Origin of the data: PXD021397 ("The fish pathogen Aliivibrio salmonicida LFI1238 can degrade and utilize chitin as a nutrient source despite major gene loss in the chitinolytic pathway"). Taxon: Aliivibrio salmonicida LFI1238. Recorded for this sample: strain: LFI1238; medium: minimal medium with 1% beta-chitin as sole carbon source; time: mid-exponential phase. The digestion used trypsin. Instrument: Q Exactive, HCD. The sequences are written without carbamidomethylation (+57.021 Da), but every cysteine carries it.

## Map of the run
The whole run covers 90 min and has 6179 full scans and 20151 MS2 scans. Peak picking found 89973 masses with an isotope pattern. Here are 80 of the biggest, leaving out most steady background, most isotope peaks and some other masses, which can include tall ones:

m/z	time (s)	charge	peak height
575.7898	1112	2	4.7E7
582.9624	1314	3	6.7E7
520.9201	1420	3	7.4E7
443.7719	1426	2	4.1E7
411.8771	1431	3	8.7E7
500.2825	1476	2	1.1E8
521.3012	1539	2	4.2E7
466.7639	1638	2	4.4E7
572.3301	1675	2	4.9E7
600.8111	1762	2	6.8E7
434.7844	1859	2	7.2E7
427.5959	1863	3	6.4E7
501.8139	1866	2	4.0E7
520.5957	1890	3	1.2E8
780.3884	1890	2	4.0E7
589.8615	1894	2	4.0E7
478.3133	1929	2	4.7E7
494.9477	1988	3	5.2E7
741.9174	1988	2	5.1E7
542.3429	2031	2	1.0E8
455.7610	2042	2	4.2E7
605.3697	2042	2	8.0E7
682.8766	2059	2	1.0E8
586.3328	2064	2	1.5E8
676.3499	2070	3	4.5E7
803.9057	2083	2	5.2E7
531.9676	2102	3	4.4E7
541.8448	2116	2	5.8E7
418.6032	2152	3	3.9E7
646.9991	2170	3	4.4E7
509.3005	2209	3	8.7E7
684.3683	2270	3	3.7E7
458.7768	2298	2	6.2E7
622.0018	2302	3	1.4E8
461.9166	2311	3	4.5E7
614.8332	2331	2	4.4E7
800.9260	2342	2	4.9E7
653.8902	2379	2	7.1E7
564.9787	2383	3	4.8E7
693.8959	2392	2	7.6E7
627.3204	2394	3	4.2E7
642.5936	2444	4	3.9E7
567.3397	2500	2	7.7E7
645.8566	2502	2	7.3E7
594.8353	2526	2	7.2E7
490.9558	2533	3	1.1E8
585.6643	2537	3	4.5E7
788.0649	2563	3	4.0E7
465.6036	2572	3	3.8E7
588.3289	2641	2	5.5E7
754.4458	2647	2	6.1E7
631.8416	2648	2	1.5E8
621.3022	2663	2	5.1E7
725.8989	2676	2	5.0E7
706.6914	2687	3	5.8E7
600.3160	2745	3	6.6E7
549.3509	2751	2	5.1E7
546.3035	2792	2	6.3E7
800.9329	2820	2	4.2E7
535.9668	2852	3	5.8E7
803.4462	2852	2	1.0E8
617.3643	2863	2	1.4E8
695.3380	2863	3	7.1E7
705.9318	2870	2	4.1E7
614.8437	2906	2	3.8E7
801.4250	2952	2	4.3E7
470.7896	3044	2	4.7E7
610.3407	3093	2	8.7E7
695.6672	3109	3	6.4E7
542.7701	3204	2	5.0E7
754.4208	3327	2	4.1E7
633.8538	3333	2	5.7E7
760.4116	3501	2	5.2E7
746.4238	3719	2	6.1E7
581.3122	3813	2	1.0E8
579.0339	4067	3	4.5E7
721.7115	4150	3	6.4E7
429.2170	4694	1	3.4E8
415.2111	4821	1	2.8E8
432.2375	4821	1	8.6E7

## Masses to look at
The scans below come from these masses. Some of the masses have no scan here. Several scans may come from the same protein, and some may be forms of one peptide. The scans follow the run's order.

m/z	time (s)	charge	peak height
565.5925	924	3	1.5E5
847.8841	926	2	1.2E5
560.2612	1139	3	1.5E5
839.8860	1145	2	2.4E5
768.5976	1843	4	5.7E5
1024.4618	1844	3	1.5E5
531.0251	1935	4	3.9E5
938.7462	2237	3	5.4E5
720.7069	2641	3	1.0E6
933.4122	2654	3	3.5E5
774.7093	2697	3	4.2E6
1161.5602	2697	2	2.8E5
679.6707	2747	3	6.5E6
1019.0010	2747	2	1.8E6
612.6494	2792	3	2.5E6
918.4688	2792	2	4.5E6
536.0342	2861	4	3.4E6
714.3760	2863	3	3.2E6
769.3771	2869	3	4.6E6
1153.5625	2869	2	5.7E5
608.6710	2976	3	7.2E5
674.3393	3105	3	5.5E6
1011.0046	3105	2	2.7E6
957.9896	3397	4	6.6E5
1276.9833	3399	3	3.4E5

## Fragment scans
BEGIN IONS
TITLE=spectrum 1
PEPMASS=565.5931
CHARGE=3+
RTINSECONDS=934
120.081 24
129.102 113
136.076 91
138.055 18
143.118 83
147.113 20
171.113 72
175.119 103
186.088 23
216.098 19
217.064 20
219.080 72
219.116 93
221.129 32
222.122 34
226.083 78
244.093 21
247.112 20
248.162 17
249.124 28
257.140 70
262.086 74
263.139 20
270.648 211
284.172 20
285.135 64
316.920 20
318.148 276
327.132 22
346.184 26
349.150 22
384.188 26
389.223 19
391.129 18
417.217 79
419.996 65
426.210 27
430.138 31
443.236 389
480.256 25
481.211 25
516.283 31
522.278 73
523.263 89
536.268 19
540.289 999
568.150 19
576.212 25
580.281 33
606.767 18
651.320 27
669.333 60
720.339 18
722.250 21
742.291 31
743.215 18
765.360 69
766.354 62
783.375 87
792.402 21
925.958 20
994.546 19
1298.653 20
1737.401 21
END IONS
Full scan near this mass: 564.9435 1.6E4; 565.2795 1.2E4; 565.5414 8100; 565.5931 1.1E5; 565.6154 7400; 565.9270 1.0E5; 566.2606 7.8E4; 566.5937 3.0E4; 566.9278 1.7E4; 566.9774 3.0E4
What each peak is:
136.076,imm(Y)
143.118,a2
171.113,b2
175.119,y1
186.088,int(GQ)
216.098,int(NE-28)
219.080,int(AM[Oxidation])
219.116,int(M[Oxidation]V-28)
222.122,y4^2+
226.083,int(NE-18)
244.093,int(NE)
247.112,int(M[Oxidation]V)
262.086,int(M[Oxidation]N)
263.139,int(VY)
270.648,y5^2+
318.148,b3
346.184,y3
349.150,int(YGQ)
389.223,a4
391.129,int(M[Oxidation]NE)
417.217,b4
426.210,y4-17
443.236,y4
481.211,int(AM[Oxidation]VY)
516.283,b5-64
523.263,y5-17
540.289,y5
580.281,b5
651.320,y6-18
669.333,y6
765.360,b7
766.354,y7-17
783.375,y7
Putative IDs:
- VAM[Oxidation]VYGQM[Oxidation]NEPPGNR - 99%

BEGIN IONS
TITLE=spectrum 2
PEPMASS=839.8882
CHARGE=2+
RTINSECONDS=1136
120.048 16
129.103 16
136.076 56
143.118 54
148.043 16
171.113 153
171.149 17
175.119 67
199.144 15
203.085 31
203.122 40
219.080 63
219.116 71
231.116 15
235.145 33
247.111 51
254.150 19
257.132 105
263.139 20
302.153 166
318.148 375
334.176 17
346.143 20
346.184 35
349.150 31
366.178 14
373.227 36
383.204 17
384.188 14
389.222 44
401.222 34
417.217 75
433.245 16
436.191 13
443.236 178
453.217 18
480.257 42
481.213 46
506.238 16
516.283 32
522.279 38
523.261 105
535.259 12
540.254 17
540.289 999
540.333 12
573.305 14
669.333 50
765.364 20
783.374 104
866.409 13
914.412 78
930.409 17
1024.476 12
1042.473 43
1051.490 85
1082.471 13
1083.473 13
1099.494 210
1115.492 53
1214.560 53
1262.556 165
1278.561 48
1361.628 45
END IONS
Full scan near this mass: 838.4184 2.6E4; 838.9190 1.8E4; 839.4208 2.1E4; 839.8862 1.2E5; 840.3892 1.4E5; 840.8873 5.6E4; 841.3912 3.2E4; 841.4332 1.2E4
Relative to scan 1, this peptide measures about 16.00 Da lighter. Recurring here: that scan's b4, b7, y1, y3, y4, y5, y6 and y7.
What each peak is:
136.076,imm(Y)
143.118,a2
171.113,b2
175.119,y1
219.080,int(AM[Oxidation])
219.116,int(M[Oxidation]V-28)
235.145,int(VY-28)
247.111,int(M[Oxidation]V)
254.150,b3-64
263.139,int(VY)
318.148,b3
346.184,y3
349.150,int(YGQ)
366.178,int(PPGN)
389.222,a4
417.217,b4
443.236,y4
481.213,int(AM[Oxidation]VY)
516.283,b5-64
523.261,y5-17
540.289,y5
573.305,b6-64
669.333,y6
765.364,b7
783.374,y7
914.412,y8
1042.473,y9
1082.471,y10-17
1083.473,y10-17 M+1
1099.494,y10
1262.556,y11
1361.628,y12
Putative IDs:
- VAM[Oxidation]VYGQMNEPPGNR - 99%

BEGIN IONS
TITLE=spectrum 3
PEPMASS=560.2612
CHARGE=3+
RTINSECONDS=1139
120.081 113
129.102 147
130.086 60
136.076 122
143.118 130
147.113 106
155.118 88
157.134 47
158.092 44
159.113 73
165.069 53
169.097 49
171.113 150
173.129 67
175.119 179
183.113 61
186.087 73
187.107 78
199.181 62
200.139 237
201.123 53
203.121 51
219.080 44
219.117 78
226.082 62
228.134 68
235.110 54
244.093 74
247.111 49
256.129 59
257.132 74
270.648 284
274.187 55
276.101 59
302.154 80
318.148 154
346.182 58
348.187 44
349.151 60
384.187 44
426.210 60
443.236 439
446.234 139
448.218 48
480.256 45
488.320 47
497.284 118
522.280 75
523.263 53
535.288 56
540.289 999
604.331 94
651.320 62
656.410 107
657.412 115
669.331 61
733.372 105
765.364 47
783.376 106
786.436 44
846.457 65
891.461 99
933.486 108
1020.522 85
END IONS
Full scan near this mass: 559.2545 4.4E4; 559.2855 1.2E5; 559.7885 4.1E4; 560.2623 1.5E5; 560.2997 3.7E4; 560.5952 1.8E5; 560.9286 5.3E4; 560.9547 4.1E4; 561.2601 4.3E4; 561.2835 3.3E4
Same neutral mass as scan 2, in a different charge state and at about the same time. The peaks in common include that scan's b3, b7, y1, y3, y4, y5, y6 and y7.
What each peak is:
136.076,imm(Y)
143.118,a2
158.092,y1-17
171.113,b2
175.119,y1
186.087,int(GQ)
219.080,int(AM[Oxidation])
219.117,int(M[Oxidation]V-28)
226.082,int(NE-18)
244.093,int(NE)
247.111,int(M[Oxidation]V)
270.648,y5^2+
318.148,b3
346.182,y3
349.151,int(YGQ)
426.210,y4-17
443.236,y4
448.218,int(VYGQ)
523.263,y5-17
540.289,y5
651.320,y6-18
669.331,y6
765.364,b7
783.376,y7
Putative IDs:
- VAM[Oxidation]VYGQMNEPPGNR - 70%
- VAMVYGQM[Oxidation]NEPPGNR - 30%

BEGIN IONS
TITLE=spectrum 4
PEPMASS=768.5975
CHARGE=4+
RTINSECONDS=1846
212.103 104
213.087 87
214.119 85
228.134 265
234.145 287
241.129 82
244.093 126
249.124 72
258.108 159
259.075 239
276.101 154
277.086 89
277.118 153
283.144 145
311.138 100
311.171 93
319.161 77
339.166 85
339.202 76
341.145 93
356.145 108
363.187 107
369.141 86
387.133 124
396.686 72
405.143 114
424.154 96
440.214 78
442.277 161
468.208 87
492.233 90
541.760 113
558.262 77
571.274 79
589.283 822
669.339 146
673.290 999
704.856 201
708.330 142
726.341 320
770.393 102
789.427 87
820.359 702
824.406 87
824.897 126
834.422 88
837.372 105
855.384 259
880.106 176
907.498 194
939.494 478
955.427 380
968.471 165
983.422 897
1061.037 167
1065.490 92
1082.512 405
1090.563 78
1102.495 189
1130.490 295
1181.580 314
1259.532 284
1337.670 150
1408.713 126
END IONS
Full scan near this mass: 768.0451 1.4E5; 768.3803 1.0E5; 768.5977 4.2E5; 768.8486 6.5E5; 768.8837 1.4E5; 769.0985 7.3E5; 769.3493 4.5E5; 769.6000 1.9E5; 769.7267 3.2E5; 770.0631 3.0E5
What each peak is:
214.119,int(VN)
228.134,int(NI)
234.145,y2
241.129,b2-17
249.124,int(FE-28)
258.108,int(QE)
259.075,int(EM[Oxidation]-18)
276.101,int(M[Oxidation]Q)
277.086,int(EM[Oxidation])
277.118,int(FE)
283.144,int(FY-28)
311.138,int(FY)
356.145,int(PEE)
363.187,y3
387.133,int(EM[Oxidation]Q-18)
405.143,int(EM[Oxidation]Q)
424.154,int(FEM[Oxidation])
492.233,y4
541.760,y9^2+
558.262,b5
571.274,y5-18
589.283,y5
669.339,y12^2+
673.290,b6
704.856,y13^2+
708.330,y6-18
726.341,y6
820.359,b7
824.406,y15-18^2+
824.897,y15-17^2+
837.372,y7-18
855.384,y7
955.427,a8
968.471,y8
983.422,b8
1065.490,y9-17
1082.512,y9
1102.495,a9
1130.490,b9
1181.580,y10
1259.532,b10
1337.670,y12
1408.713,y13
Putative IDs:
- TREGNDFYFEM[Oxidation]QEAGVVNIEHPEESK - 99%

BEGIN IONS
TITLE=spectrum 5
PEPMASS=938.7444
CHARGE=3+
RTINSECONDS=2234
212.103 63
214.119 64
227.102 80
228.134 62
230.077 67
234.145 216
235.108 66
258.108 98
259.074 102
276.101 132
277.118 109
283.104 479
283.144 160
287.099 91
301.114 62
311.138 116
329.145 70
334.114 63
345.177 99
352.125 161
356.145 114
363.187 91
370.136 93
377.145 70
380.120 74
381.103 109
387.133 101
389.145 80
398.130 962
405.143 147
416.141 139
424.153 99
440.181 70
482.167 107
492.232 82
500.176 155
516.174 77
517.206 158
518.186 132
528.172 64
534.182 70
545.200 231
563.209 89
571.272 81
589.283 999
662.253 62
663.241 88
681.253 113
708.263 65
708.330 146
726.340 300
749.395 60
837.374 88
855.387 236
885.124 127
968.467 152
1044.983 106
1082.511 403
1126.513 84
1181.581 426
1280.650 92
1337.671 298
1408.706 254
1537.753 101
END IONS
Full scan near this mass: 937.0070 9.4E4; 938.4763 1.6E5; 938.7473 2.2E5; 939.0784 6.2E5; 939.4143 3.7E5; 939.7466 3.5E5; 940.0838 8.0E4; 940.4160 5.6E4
Against scan 4, this peptide measures about 257.15 Da lighter. Recurring here: scan 4's y5, y6, y7, y8, y9, y10, y12 and y13. Moved by the same mass: scan 4's b5 to 301.114 (b3 here), b6 to 416.141 (b4 here), b7 to 563.209 (b5 here).
What each peak is:
214.119,int(VN)
227.102,int(PE)
228.134,int(NI)
230.077,int(ND)
234.145,y2
258.108,int(QE)
276.101,int(M[Oxidation]Q)
277.118,int(FE)
283.104,b3-18
283.144,int(FY-28)
287.099,int(GND)
301.114,b3
311.138,int(FY)
329.145,int(QEA)
345.177,y3-18
356.145,int(PEE)
363.187,y3
377.145,int(NDF)
387.133,int(EM[Oxidation]Q-18)
398.130,b4-18
405.143,int(EM[Oxidation]Q)
416.141,b4
424.153,int(FEM[Oxidation])
440.181,int(YFE)
492.232,y4
534.182,int(EM[Oxidation]QE)
545.200,b5-18
563.209,b5
571.272,y5-18
589.283,y5
708.263,b6-18
708.330,y6-18
726.340,y6
837.374,y7-18
855.387,y7
968.467,y8
1044.983,y18^2+
1082.511,y9
1126.513,y19^2+
1181.581,y10
1280.650,y11
1337.671,y12
1408.706,y13
1537.753,y14
Putative IDs:
- EGNDFYFEM[Oxidation]QEAGVVNIEHPEESK - 99%

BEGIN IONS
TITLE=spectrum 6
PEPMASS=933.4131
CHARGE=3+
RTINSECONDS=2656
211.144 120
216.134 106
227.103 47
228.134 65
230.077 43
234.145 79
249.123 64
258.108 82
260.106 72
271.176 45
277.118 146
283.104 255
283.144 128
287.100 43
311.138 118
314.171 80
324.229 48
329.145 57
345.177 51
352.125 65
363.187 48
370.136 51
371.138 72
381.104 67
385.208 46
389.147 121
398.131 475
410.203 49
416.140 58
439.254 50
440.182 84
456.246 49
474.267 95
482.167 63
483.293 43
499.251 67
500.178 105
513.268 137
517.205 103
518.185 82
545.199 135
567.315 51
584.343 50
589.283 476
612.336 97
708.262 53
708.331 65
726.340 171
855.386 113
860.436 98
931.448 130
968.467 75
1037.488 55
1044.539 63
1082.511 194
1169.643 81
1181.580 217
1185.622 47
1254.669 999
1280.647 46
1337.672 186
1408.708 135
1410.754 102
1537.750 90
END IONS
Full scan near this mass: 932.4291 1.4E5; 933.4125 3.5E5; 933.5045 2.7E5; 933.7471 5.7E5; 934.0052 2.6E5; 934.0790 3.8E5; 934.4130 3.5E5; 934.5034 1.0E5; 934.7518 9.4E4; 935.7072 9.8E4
Against scan 5, this peptide measures about 15.99 Da lighter. Shared peaks include scan 5's y7, y8, y9, y10, y11, y12, y13 and y14.
What each peak is:
216.134,y2-18
227.103,int(PE)
228.134,int(NI)
230.077,int(ND)
234.145,y2
249.123,int(FE-28)
258.108,int(QE)
260.106,int(MQ)
277.118,int(FE)
283.104,b3-18
283.144,int(FY-28)
287.100,int(GND)
311.138,int(FY)
329.145,int(QEA)
345.177,y3-18
363.187,y3
371.138,int(EMQ-18)
389.147,int(EMQ)
398.131,b4-18
416.140,b4
440.182,int(YFE)
456.246,int(VNIE)
545.199,b5-18
589.283,y5
708.262,b6-18
708.331,y6-18
726.340,y6
855.386,y7
968.467,y8
1082.511,y9
1181.580,y10
1280.647,y11
1337.672,y12
1408.708,y13
1537.750,y14
Putative IDs:
- EGNDFYFEMQEAGVVNIEHPEESK - 99%

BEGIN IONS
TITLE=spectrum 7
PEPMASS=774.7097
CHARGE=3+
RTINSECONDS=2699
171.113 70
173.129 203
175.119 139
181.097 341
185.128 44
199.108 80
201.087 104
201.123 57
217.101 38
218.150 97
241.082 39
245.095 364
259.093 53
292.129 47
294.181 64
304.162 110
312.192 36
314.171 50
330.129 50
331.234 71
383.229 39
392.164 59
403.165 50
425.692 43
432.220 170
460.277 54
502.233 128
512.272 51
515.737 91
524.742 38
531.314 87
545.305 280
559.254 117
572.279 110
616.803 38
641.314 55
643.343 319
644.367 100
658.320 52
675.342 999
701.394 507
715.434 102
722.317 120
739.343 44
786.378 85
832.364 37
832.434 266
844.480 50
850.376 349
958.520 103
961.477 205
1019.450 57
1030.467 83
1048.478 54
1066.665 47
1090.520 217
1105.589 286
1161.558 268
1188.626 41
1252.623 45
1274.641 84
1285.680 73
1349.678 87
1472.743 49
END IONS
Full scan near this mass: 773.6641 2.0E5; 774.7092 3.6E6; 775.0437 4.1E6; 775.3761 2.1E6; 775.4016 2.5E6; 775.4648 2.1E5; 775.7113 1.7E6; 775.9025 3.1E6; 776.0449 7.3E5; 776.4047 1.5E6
What each peak is:
171.113,int(AV)
175.119,y1
181.097,b2-64
185.128,int(LA)
199.108,int(PT)
201.087,int(AE)
217.101,a2
241.082,int(EE-18)
245.095,b2
259.093,int(EE)
292.129,int(YQ)
294.181,int(PTL-18)
304.162,y2
312.192,int(PTL)
314.171,int(LAE)
330.129,int(AEE)
383.229,int(PTLA)
403.165,b4
432.220,y3
502.233,b5
512.272,int(PTLAE)
545.305,y4
559.254,b6
572.279,y10-18^2+
641.314,int(PTLAEE)
644.367,y5
658.320,b7-64
701.394,y6
722.317,b7
786.378,b8-64
832.364,b8-18
832.434,y7
850.376,b8
961.477,y8
1030.467,b10-18
1048.478,b10
1090.520,y9
1161.558,b11
1274.641,y11
1472.743,y13
Putative IDs:
- M[Oxidation]PSAVGYQPTLAEEMGVLQER - 98%
Looks chimeric with: TVPM[Oxidation]FNEALAELAK, charge 2, m/z 775.40; its peaks: b2 201.123, y2 218.150, y3 331.234, y4 460.277, y5 531.314, y7 715.434, y8 844.480, y9 958.520, y10 1105.589, y11 1252.623, y12 1349.678

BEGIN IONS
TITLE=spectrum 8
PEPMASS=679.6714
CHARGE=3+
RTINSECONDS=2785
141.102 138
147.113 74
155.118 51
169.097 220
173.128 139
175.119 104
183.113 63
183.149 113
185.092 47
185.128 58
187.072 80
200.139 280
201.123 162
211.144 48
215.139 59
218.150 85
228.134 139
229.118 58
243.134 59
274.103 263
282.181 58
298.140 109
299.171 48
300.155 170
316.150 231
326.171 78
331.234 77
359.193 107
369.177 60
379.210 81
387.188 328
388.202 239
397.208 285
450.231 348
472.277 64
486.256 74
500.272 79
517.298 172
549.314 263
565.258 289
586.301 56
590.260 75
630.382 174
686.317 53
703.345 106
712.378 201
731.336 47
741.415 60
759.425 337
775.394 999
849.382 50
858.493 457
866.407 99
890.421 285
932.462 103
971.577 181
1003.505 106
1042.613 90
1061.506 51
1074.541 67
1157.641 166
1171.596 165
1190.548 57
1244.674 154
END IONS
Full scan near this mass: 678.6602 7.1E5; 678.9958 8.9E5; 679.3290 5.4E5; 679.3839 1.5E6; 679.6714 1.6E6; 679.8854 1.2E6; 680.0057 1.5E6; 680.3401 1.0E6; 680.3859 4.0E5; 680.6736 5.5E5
What each peak is:
175.119,y1
200.139,a2
228.134,b2
282.181,int(PAI)
298.140,int(LDS-18)
299.171,b3
300.155,int(AID)
316.150,int(LDS)
326.171,int(IDP)
369.177,b4-17
388.202,y7^2+
397.208,int(PAID)
450.231,y4
565.258,y5
586.301,y11^2+
590.260,b6
686.317,b7-17
703.345,b7
775.394,y7
849.382,b8-17
866.407,b8
890.421,y8
1003.505,y9
1074.541,y10
1171.596,y11
Putative IDs:
- NIASM[Oxidation]GLYPAIDPLDSTSR - 99%

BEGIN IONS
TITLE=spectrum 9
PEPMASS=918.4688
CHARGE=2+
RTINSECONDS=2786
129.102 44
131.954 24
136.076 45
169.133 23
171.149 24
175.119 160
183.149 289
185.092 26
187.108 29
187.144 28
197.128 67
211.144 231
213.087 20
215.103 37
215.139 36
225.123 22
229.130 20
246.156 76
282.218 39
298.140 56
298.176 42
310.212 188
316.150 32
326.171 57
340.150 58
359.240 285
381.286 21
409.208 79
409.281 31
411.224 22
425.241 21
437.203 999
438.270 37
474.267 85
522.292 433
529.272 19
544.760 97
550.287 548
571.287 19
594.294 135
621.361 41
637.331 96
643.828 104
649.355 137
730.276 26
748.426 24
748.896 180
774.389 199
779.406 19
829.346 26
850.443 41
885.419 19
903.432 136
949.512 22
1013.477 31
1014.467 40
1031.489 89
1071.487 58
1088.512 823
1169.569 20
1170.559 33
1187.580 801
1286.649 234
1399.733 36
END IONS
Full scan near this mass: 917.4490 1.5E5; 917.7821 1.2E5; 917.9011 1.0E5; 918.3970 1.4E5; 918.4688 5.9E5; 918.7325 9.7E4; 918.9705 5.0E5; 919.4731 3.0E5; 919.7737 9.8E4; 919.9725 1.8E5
What each peak is:
136.076,imm(Y)
175.119,y1
183.149,int(PL-28)
185.092,int(DP-28)
197.128,a2
211.144,int(PL)
213.087,int(DP)
225.123,b2
229.130,y2-17
246.156,y2
310.212,int(PLV)
326.171,int(LDP)
340.150,b3
359.240,y3
409.208,a4
409.281,int(PLVV)
425.241,int(DPLV)
437.203,b4
474.267,y4
522.292,a5
544.760,y9^2+
550.287,b5
594.294,y10^2+
621.361,a6
637.331,y5
643.828,y11^2+
649.355,b6
748.426,b7
748.896,y13^2+
774.389,y6
885.419,y7-18
903.432,y7
1013.477,y8-18
1014.467,y8-17
1031.489,y8
1071.487,y9-17
1088.512,y9
1169.569,y10-18
1170.559,y10-17
1187.580,y10
1286.649,y11
1399.733,y12
Putative IDs:
- [Gln->pyro-Glu]-QLDPLVVGQEHYDIAR - 99%

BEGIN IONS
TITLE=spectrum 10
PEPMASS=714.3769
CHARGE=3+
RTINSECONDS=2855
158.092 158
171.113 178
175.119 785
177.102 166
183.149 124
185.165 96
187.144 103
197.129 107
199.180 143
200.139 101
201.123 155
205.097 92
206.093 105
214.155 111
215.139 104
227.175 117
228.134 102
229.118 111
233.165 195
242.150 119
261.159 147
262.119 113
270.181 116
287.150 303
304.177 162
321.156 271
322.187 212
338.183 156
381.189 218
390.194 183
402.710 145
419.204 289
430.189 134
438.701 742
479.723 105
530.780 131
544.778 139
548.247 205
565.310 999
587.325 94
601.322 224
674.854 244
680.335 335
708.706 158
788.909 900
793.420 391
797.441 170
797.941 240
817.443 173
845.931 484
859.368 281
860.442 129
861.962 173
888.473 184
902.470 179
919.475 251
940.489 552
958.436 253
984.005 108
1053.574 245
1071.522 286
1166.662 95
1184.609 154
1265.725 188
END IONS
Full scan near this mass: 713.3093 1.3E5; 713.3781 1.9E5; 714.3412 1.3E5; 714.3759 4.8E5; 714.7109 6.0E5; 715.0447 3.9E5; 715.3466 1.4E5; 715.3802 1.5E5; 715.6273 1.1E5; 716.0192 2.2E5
What each peak is:
158.092,y1-17
175.119,y1
199.180,int(LL-28)
200.139,int(NI-28)
201.123,int(ID-28)
227.175,int(LL)
228.134,int(NI)
229.118,int(ID)
233.165,int(LF-28)
261.159,int(LF)
287.150,b2-17
304.177,b2
321.156,y2-17
338.183,y2
381.189,b6^2+
419.204,b3
430.189,b7-17^2+
438.701,b7^2+
479.723,b8-17^2+
544.778,b9^2+
548.247,b4
565.310,y4
601.322,b10^2+
674.854,b11^2+
680.335,y5
708.706,parent-17^3+
788.909,b13^2+
793.420,y6
797.441,y13^2+
797.941,y13^2+ M+1
845.931,b14^2+
859.368,b7-17
861.962,y14^2+
902.470,b15^2+
919.475,y15^2+
940.489,y7
958.436,b8-17
984.005,b16^2+
1053.574,y8
1071.522,b9-17
1166.662,y9
1184.609,b10-17
1265.725,y10
Putative IDs:
- FRDEGRDVLLFIDNIYR - 99%

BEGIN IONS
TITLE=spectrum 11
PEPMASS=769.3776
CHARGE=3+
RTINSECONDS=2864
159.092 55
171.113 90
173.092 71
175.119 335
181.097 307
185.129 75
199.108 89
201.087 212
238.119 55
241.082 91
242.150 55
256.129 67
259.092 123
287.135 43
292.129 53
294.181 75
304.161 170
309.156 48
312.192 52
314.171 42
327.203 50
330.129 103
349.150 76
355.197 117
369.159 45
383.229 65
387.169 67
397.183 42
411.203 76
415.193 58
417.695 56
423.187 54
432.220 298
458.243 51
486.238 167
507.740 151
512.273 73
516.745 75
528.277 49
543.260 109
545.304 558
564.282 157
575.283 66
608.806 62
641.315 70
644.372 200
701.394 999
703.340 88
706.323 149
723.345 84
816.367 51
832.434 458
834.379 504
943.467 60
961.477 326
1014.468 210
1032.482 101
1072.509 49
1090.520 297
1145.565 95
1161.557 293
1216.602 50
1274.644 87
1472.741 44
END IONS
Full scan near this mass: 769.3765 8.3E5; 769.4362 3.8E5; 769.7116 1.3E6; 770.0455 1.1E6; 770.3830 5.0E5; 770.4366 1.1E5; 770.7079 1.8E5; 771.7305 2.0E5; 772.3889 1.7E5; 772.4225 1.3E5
Against scan 7, the neutral mass is about 16.00 Da lighter. The peaks in common include that scan's y4, y5, y6, y7, y8, y9, y11 and y13. Shifted by that mass: scan 7's b4 to 387.169, b5 to 486.238, b6 to 543.260, b7 to 706.323, b8 to 834.379.
What each peak is:
171.113,int(AV)
173.092,int(AE-28)
175.119,y1
181.097,int(PT-18)
185.129,int(LA)
199.108,int(PT)
201.087,int(AE)
238.119,int(PSA-18)
241.082,int(EE-18)
242.150,int(LQ)
256.129,int(PSA)
259.092,int(EE)
287.135,y2-17
292.129,int(YQ)
294.181,int(PTL-18)
304.161,y2
312.192,int(PTL)
314.171,int(LAE)
330.129,int(AEE)
349.150,int(GYQ)
355.197,int(PSAV)
369.159,b4-18
383.229,int(PTLA)
387.169,b4
415.193,y3-17
432.220,y3
458.243,a5
486.238,b5
512.273,int(PTLAE)
528.277,y4-17
543.260,b6
545.304,y4
575.283,int(PSAVGY)
641.315,int(PTLAEE)
644.372,y5
701.394,y6
706.323,b7
816.367,b8-18
832.434,y7
834.379,b8
943.467,y8-18
961.477,y8
1014.468,b10-18
1032.482,b10
1072.509,y9-18
1090.520,y9
1145.565,b11
1161.557,y10
1216.602,b12
1274.644,y11
1472.741,y13
Putative IDs:
- MPSAVGYQPTLAEEMGVLQER - 98%

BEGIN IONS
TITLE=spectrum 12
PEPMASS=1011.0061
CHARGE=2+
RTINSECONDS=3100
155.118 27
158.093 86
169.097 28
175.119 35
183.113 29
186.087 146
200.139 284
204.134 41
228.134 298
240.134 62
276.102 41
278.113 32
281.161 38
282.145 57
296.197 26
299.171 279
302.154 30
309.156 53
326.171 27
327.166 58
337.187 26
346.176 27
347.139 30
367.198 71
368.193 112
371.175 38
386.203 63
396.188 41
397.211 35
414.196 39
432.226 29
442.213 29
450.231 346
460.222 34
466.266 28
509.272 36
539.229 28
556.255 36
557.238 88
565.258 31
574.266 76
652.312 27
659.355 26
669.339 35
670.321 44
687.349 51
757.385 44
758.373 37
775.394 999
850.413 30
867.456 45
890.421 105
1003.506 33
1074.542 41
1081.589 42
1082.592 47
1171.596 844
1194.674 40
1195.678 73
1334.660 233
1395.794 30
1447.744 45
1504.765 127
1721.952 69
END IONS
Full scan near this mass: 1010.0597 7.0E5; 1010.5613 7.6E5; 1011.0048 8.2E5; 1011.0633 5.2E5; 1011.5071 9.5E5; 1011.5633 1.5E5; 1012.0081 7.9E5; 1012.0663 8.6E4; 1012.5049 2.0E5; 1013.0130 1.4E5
Relative to scan 8, this peptide measures about 15.99 Da lighter. The peaks in common include scan 8's y1, y4, y5, y7, y8, y9, y10 and y11. Shifted by that mass: that scan's b6 to 574.266, b7 to 687.349, b8 to 850.413.
What each peak is:
158.093,y1-17
169.097,int(PA)
175.119,y1
200.139,a2
228.134,b2
276.102,int(SMG)
281.161,b3-18
282.145,b3-17
299.171,b3
302.154,int(MGL)
326.171,int(IDP)
346.176,y3-17
347.139,int(ASMG)
368.193,b4-18
386.203,b4
397.211,int(PAID)
450.231,y4
556.255,b6-18
557.238,b6-17
565.258,y5
574.266,b6
659.355,a7
669.339,b7-18
670.321,b7-17
687.349,b7
757.385,y7-18
758.373,y7-17
775.394,y7
850.413,b8
890.421,y8
1003.506,y9
1074.542,y10
1171.596,y11
1334.660,y12
1447.744,y13
1504.765,y14
Putative IDs:
- NIASMGLYPAIDPLDSTSR - 99%
Looks chimeric with: NAIPTQSILTITSNVVYGK, charge 2, m/z 1010.06; its peaks: b2 186.087, y2 204.134, y3 367.198, y4 466.266, y8 867.456, y10 1081.589, y11 1194.674

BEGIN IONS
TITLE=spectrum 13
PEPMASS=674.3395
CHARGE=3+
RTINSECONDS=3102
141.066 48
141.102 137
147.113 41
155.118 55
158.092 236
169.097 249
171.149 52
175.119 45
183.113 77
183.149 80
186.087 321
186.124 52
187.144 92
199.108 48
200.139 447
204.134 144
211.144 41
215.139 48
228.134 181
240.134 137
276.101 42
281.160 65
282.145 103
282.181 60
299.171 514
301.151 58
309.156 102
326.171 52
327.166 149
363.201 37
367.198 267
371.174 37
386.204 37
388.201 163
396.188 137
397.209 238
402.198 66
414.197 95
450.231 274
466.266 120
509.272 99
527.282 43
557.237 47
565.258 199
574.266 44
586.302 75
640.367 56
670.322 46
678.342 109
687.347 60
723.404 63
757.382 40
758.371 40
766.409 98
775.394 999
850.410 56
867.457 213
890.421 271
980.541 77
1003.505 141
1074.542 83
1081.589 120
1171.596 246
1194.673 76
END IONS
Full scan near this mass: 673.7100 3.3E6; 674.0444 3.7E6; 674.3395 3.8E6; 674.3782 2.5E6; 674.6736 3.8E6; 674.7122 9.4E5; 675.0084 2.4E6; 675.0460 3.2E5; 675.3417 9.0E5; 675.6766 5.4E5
Same neutral mass as scan 12, at another charge and at about the same time. The peaks in common include that scan's y1, y4, y5, y7, y8, y9, y10 and y11.
What each peak is:
141.102,int(PA-28)
158.092,y1-17
169.097,int(PA)
175.119,y1
183.149,int(PL-28)
200.139,a2
211.144,int(PL)
228.134,b2
276.101,int(SMG)
281.160,b3-18
282.145,b3-17
282.181,int(PAI)
299.171,b3
326.171,int(IDP)
363.201,y3
386.204,b4
388.201,y7^2+
397.209,int(PAID)
450.231,y4
557.237,b6-17
565.258,y5
574.266,b6
586.302,y11^2+
670.322,b7-17
678.342,y6
687.347,b7
757.382,y7-18
758.371,y7-17
775.394,y7
850.410,b8
890.421,y8
1003.505,y9
1074.542,y10
1171.596,y11
Putative IDs:
- NIASMGLYPAIDPLDSTSR - 99%
Looks chimeric with: NAIPTQSILTITSNVVYGK, charge 3, m/z 673.71; its peaks: y1 147.113, b2 186.087, y2 204.134, y3 367.198, y4 466.266, y7 766.409, y8 867.457, y9 980.541, y10 1081.589, y11 1194.673

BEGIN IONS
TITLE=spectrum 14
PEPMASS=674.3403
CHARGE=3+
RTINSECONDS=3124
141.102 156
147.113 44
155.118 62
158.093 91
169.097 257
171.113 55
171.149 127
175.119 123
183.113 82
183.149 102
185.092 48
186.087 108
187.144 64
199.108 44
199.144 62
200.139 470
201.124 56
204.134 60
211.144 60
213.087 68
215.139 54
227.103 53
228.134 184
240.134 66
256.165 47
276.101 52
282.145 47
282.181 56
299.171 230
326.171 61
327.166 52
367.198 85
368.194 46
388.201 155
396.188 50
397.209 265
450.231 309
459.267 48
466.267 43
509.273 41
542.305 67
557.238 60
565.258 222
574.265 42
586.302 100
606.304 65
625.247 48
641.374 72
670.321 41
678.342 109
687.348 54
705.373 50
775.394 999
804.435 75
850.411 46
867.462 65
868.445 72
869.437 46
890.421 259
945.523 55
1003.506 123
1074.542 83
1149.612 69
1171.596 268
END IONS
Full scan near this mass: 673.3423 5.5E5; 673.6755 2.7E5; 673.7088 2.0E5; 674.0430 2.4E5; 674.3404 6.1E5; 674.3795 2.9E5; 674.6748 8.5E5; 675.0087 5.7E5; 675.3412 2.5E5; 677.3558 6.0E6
The same neutral mass as scan 12, at another charge and at about the same time. Recurring here: that scan's y1, y4, y5, y7, y8, y9, y10 and y11.
What each peak is:
141.102,int(PA-28)
158.093,y1-17
169.097,int(PA)
171.113,int(GL)
175.119,y1
183.149,int(PL-28)
185.092,int(DP-28)
200.139,a2
211.144,int(PL)
213.087,int(DP)
228.134,b2
276.101,int(SMG)
282.145,b3-17
282.181,int(PAI)
299.171,b3
326.171,int(IDP)
368.194,b4-18
388.201,y7^2+
397.209,int(PAID)
450.231,y4
557.238,b6-17
565.258,y5
574.265,b6
586.302,y11^2+
670.321,b7-17
678.342,y6
687.348,b7
775.394,y7
850.411,b8
890.421,y8
1003.506,y9
1074.542,y10
1171.596,y11
Putative IDs:
- NIASMGLYPAIDPLDSTSR - 99%

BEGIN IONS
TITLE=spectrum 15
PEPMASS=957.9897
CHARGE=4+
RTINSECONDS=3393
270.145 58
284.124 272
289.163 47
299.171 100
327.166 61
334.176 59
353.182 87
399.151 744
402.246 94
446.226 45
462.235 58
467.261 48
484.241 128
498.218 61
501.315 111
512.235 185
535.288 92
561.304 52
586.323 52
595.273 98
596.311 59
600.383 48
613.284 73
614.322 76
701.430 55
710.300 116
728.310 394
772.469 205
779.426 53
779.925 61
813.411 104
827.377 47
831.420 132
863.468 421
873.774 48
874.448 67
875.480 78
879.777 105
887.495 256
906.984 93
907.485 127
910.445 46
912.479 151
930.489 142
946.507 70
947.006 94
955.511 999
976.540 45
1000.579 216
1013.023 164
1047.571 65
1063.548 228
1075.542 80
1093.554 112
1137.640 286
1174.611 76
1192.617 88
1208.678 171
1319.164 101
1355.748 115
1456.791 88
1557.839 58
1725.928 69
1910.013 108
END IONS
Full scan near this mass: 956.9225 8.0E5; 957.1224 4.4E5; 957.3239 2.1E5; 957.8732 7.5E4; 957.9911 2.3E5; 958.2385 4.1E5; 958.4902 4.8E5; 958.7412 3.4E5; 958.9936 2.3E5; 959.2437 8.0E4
What each peak is:
270.145,int(PAT)
284.124,int(PAD)
289.163,y2
299.171,int(VQA)
327.166,b4-18
334.176,int(AVY)
353.182,int(PSPA)
399.151,int(PADD)
402.246,y3
446.226,b5
462.235,int(QAVY)
501.315,y4
512.235,int(PADDL)
600.383,y5
613.284,int(PADDLT)
701.430,y6
772.469,y7
779.426,y14^2+
779.925,y14^2+ M+1
813.411,b9-18
831.420,b9
863.468,y16^2+
879.777,y25^3+
887.495,y8
906.984,y17^2+
907.485,y17^2+ M+1
912.479,b10-18
930.489,b10
946.507,y18-18^2+
947.006,y18-17^2+
955.511,y18^2+
1000.579,y9
1013.023,y19^2+
1063.548,y20^2+
1075.542,b11-18
1093.554,b11
1137.640,y10
1174.611,b12-18
1192.617,b12
1208.678,y11
1319.164,y25^2+
1355.748,y12
1456.791,y13
1557.839,y14
1725.928,y16
1910.013,y18
Putative IDs:
- SGSITSVQAVYVPADDLTDPSPATTFAHLDATVVLNR - 99%

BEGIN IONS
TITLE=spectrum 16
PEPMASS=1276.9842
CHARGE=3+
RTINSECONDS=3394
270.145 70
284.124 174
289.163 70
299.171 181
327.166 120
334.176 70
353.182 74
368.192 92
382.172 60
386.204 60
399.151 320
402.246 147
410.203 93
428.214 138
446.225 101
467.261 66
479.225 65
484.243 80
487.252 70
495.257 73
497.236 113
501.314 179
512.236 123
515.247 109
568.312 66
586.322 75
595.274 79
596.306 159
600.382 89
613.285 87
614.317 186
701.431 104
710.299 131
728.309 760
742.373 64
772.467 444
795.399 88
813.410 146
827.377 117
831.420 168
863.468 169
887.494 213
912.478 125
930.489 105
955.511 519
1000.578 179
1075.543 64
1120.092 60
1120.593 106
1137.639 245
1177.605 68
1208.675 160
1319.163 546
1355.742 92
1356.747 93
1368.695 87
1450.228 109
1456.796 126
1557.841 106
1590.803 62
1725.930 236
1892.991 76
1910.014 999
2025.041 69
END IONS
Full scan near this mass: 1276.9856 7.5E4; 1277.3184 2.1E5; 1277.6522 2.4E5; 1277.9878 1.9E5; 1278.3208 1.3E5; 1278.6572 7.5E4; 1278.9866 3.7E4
Same neutral mass as scan 15, in a different charge state and at about the same time. Recurring here: that scan's y12, y13, y14, y16, y16^2+, y18, y18^2+ and y25^2+.
What each peak is:
270.145,int(PAT)
284.124,int(PAD)
289.163,y2
299.171,int(VQA)
327.166,b4-18
334.176,int(AVY)
353.182,int(PSPA)
386.204,int(SVQA)
399.151,int(PADD)
402.246,y3
428.214,b5-18
446.225,b5
501.314,y4
512.236,int(PADDL)
515.247,b6-18
600.382,y5
613.285,int(PADDLT)
614.317,b7-18
701.431,y6
742.373,b8-18
772.467,y7
813.410,b9-18
831.420,b9
863.468,y16^2+
887.494,y8
912.478,b10-18
930.489,b10
955.511,y18^2+
1000.578,y9
1075.543,b11-18
1120.092,y21^2+
1120.593,y21^2+ M+1
1137.639,y10
1177.605,y22^2+
1208.675,y11
1319.163,y25^2+
1355.742,y12
1356.747,y12 M+1
1368.695,y26^2+
1450.228,y27^2+
1456.796,y13
1557.841,y14
1590.803,y30-17^2+
1725.930,y16
1892.991,y18-17
1910.014,y18
2025.041,y19
Putative IDs:
- SGSITSVQAVYVPADDLTDPSPATTFAHLDATVVLNR - 99%

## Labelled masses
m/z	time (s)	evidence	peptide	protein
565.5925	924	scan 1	VAM[Oxidation]VYGQM[Oxidation]NEPPGNR	atpD
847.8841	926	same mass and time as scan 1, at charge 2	VAM[Oxidation]VYGQM[Oxidation]NEPPGNR	atpD
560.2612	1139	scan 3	VAM[Oxidation]VYGQMNEPPGNR (site uncertain)	atpD
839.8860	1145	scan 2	VAM[Oxidation]VYGQMNEPPGNR	atpD
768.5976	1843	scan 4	TREGNDFYFEM[Oxidation]QEAGVVNIEHPEESK	atpD
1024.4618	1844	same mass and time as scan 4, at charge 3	TREGNDFYFEM[Oxidation]QEAGVVNIEHPEESK	atpD
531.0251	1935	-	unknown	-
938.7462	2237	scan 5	EGNDFYFEM[Oxidation]QEAGVVNIEHPEESK	atpD
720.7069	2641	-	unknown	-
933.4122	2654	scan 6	EGNDFYFEMQEAGVVNIEHPEESK	atpD
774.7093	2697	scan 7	M[Oxidation]PSAVGYQPTLAEEMGVLQER	atpD
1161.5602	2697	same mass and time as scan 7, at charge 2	M[Oxidation]PSAVGYQPTLAEEMGVLQER	atpD
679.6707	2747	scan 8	NIASM[Oxidation]GLYPAIDPLDSTSR	atpD
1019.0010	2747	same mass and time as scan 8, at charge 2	NIASM[Oxidation]GLYPAIDPLDSTSR	atpD
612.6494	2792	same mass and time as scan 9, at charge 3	[Gln->pyro-Glu]-QLDPLVVGQEHYDIAR	atpD
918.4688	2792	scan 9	[Gln->pyro-Glu]-QLDPLVVGQEHYDIAR	atpD
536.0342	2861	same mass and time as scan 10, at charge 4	FRDEGRDVLLFIDNIYR	atpD
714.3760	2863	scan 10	FRDEGRDVLLFIDNIYR	atpD
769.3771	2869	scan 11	MPSAVGYQPTLAEEMGVLQER	atpD
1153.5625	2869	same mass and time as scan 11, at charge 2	MPSAVGYQPTLAEEMGVLQER	atpD
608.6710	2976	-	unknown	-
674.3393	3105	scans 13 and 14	NIASMGLYPAIDPLDSTSR	atpD
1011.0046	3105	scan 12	NIASMGLYPAIDPLDSTSR	atpD
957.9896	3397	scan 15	SGSITSVQAVYVPADDLTDPSPATTFAHLDATVVLNR	atpD
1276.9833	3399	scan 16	SGSITSVQAVYVPADDLTDPSPATTFAHLDATVVLNR	atpD

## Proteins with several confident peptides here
- Scans 1, 2, 3, 4, 5, 6, 7, 8, 9, 10, 11, 12, 13, 14, 15 and 16: 8 peptides of ATP synthase subunit beta (atpD, B6EHG4). These scans cover residues 184-224, 238-254, 269-289 and 295-366 of its 467 residues.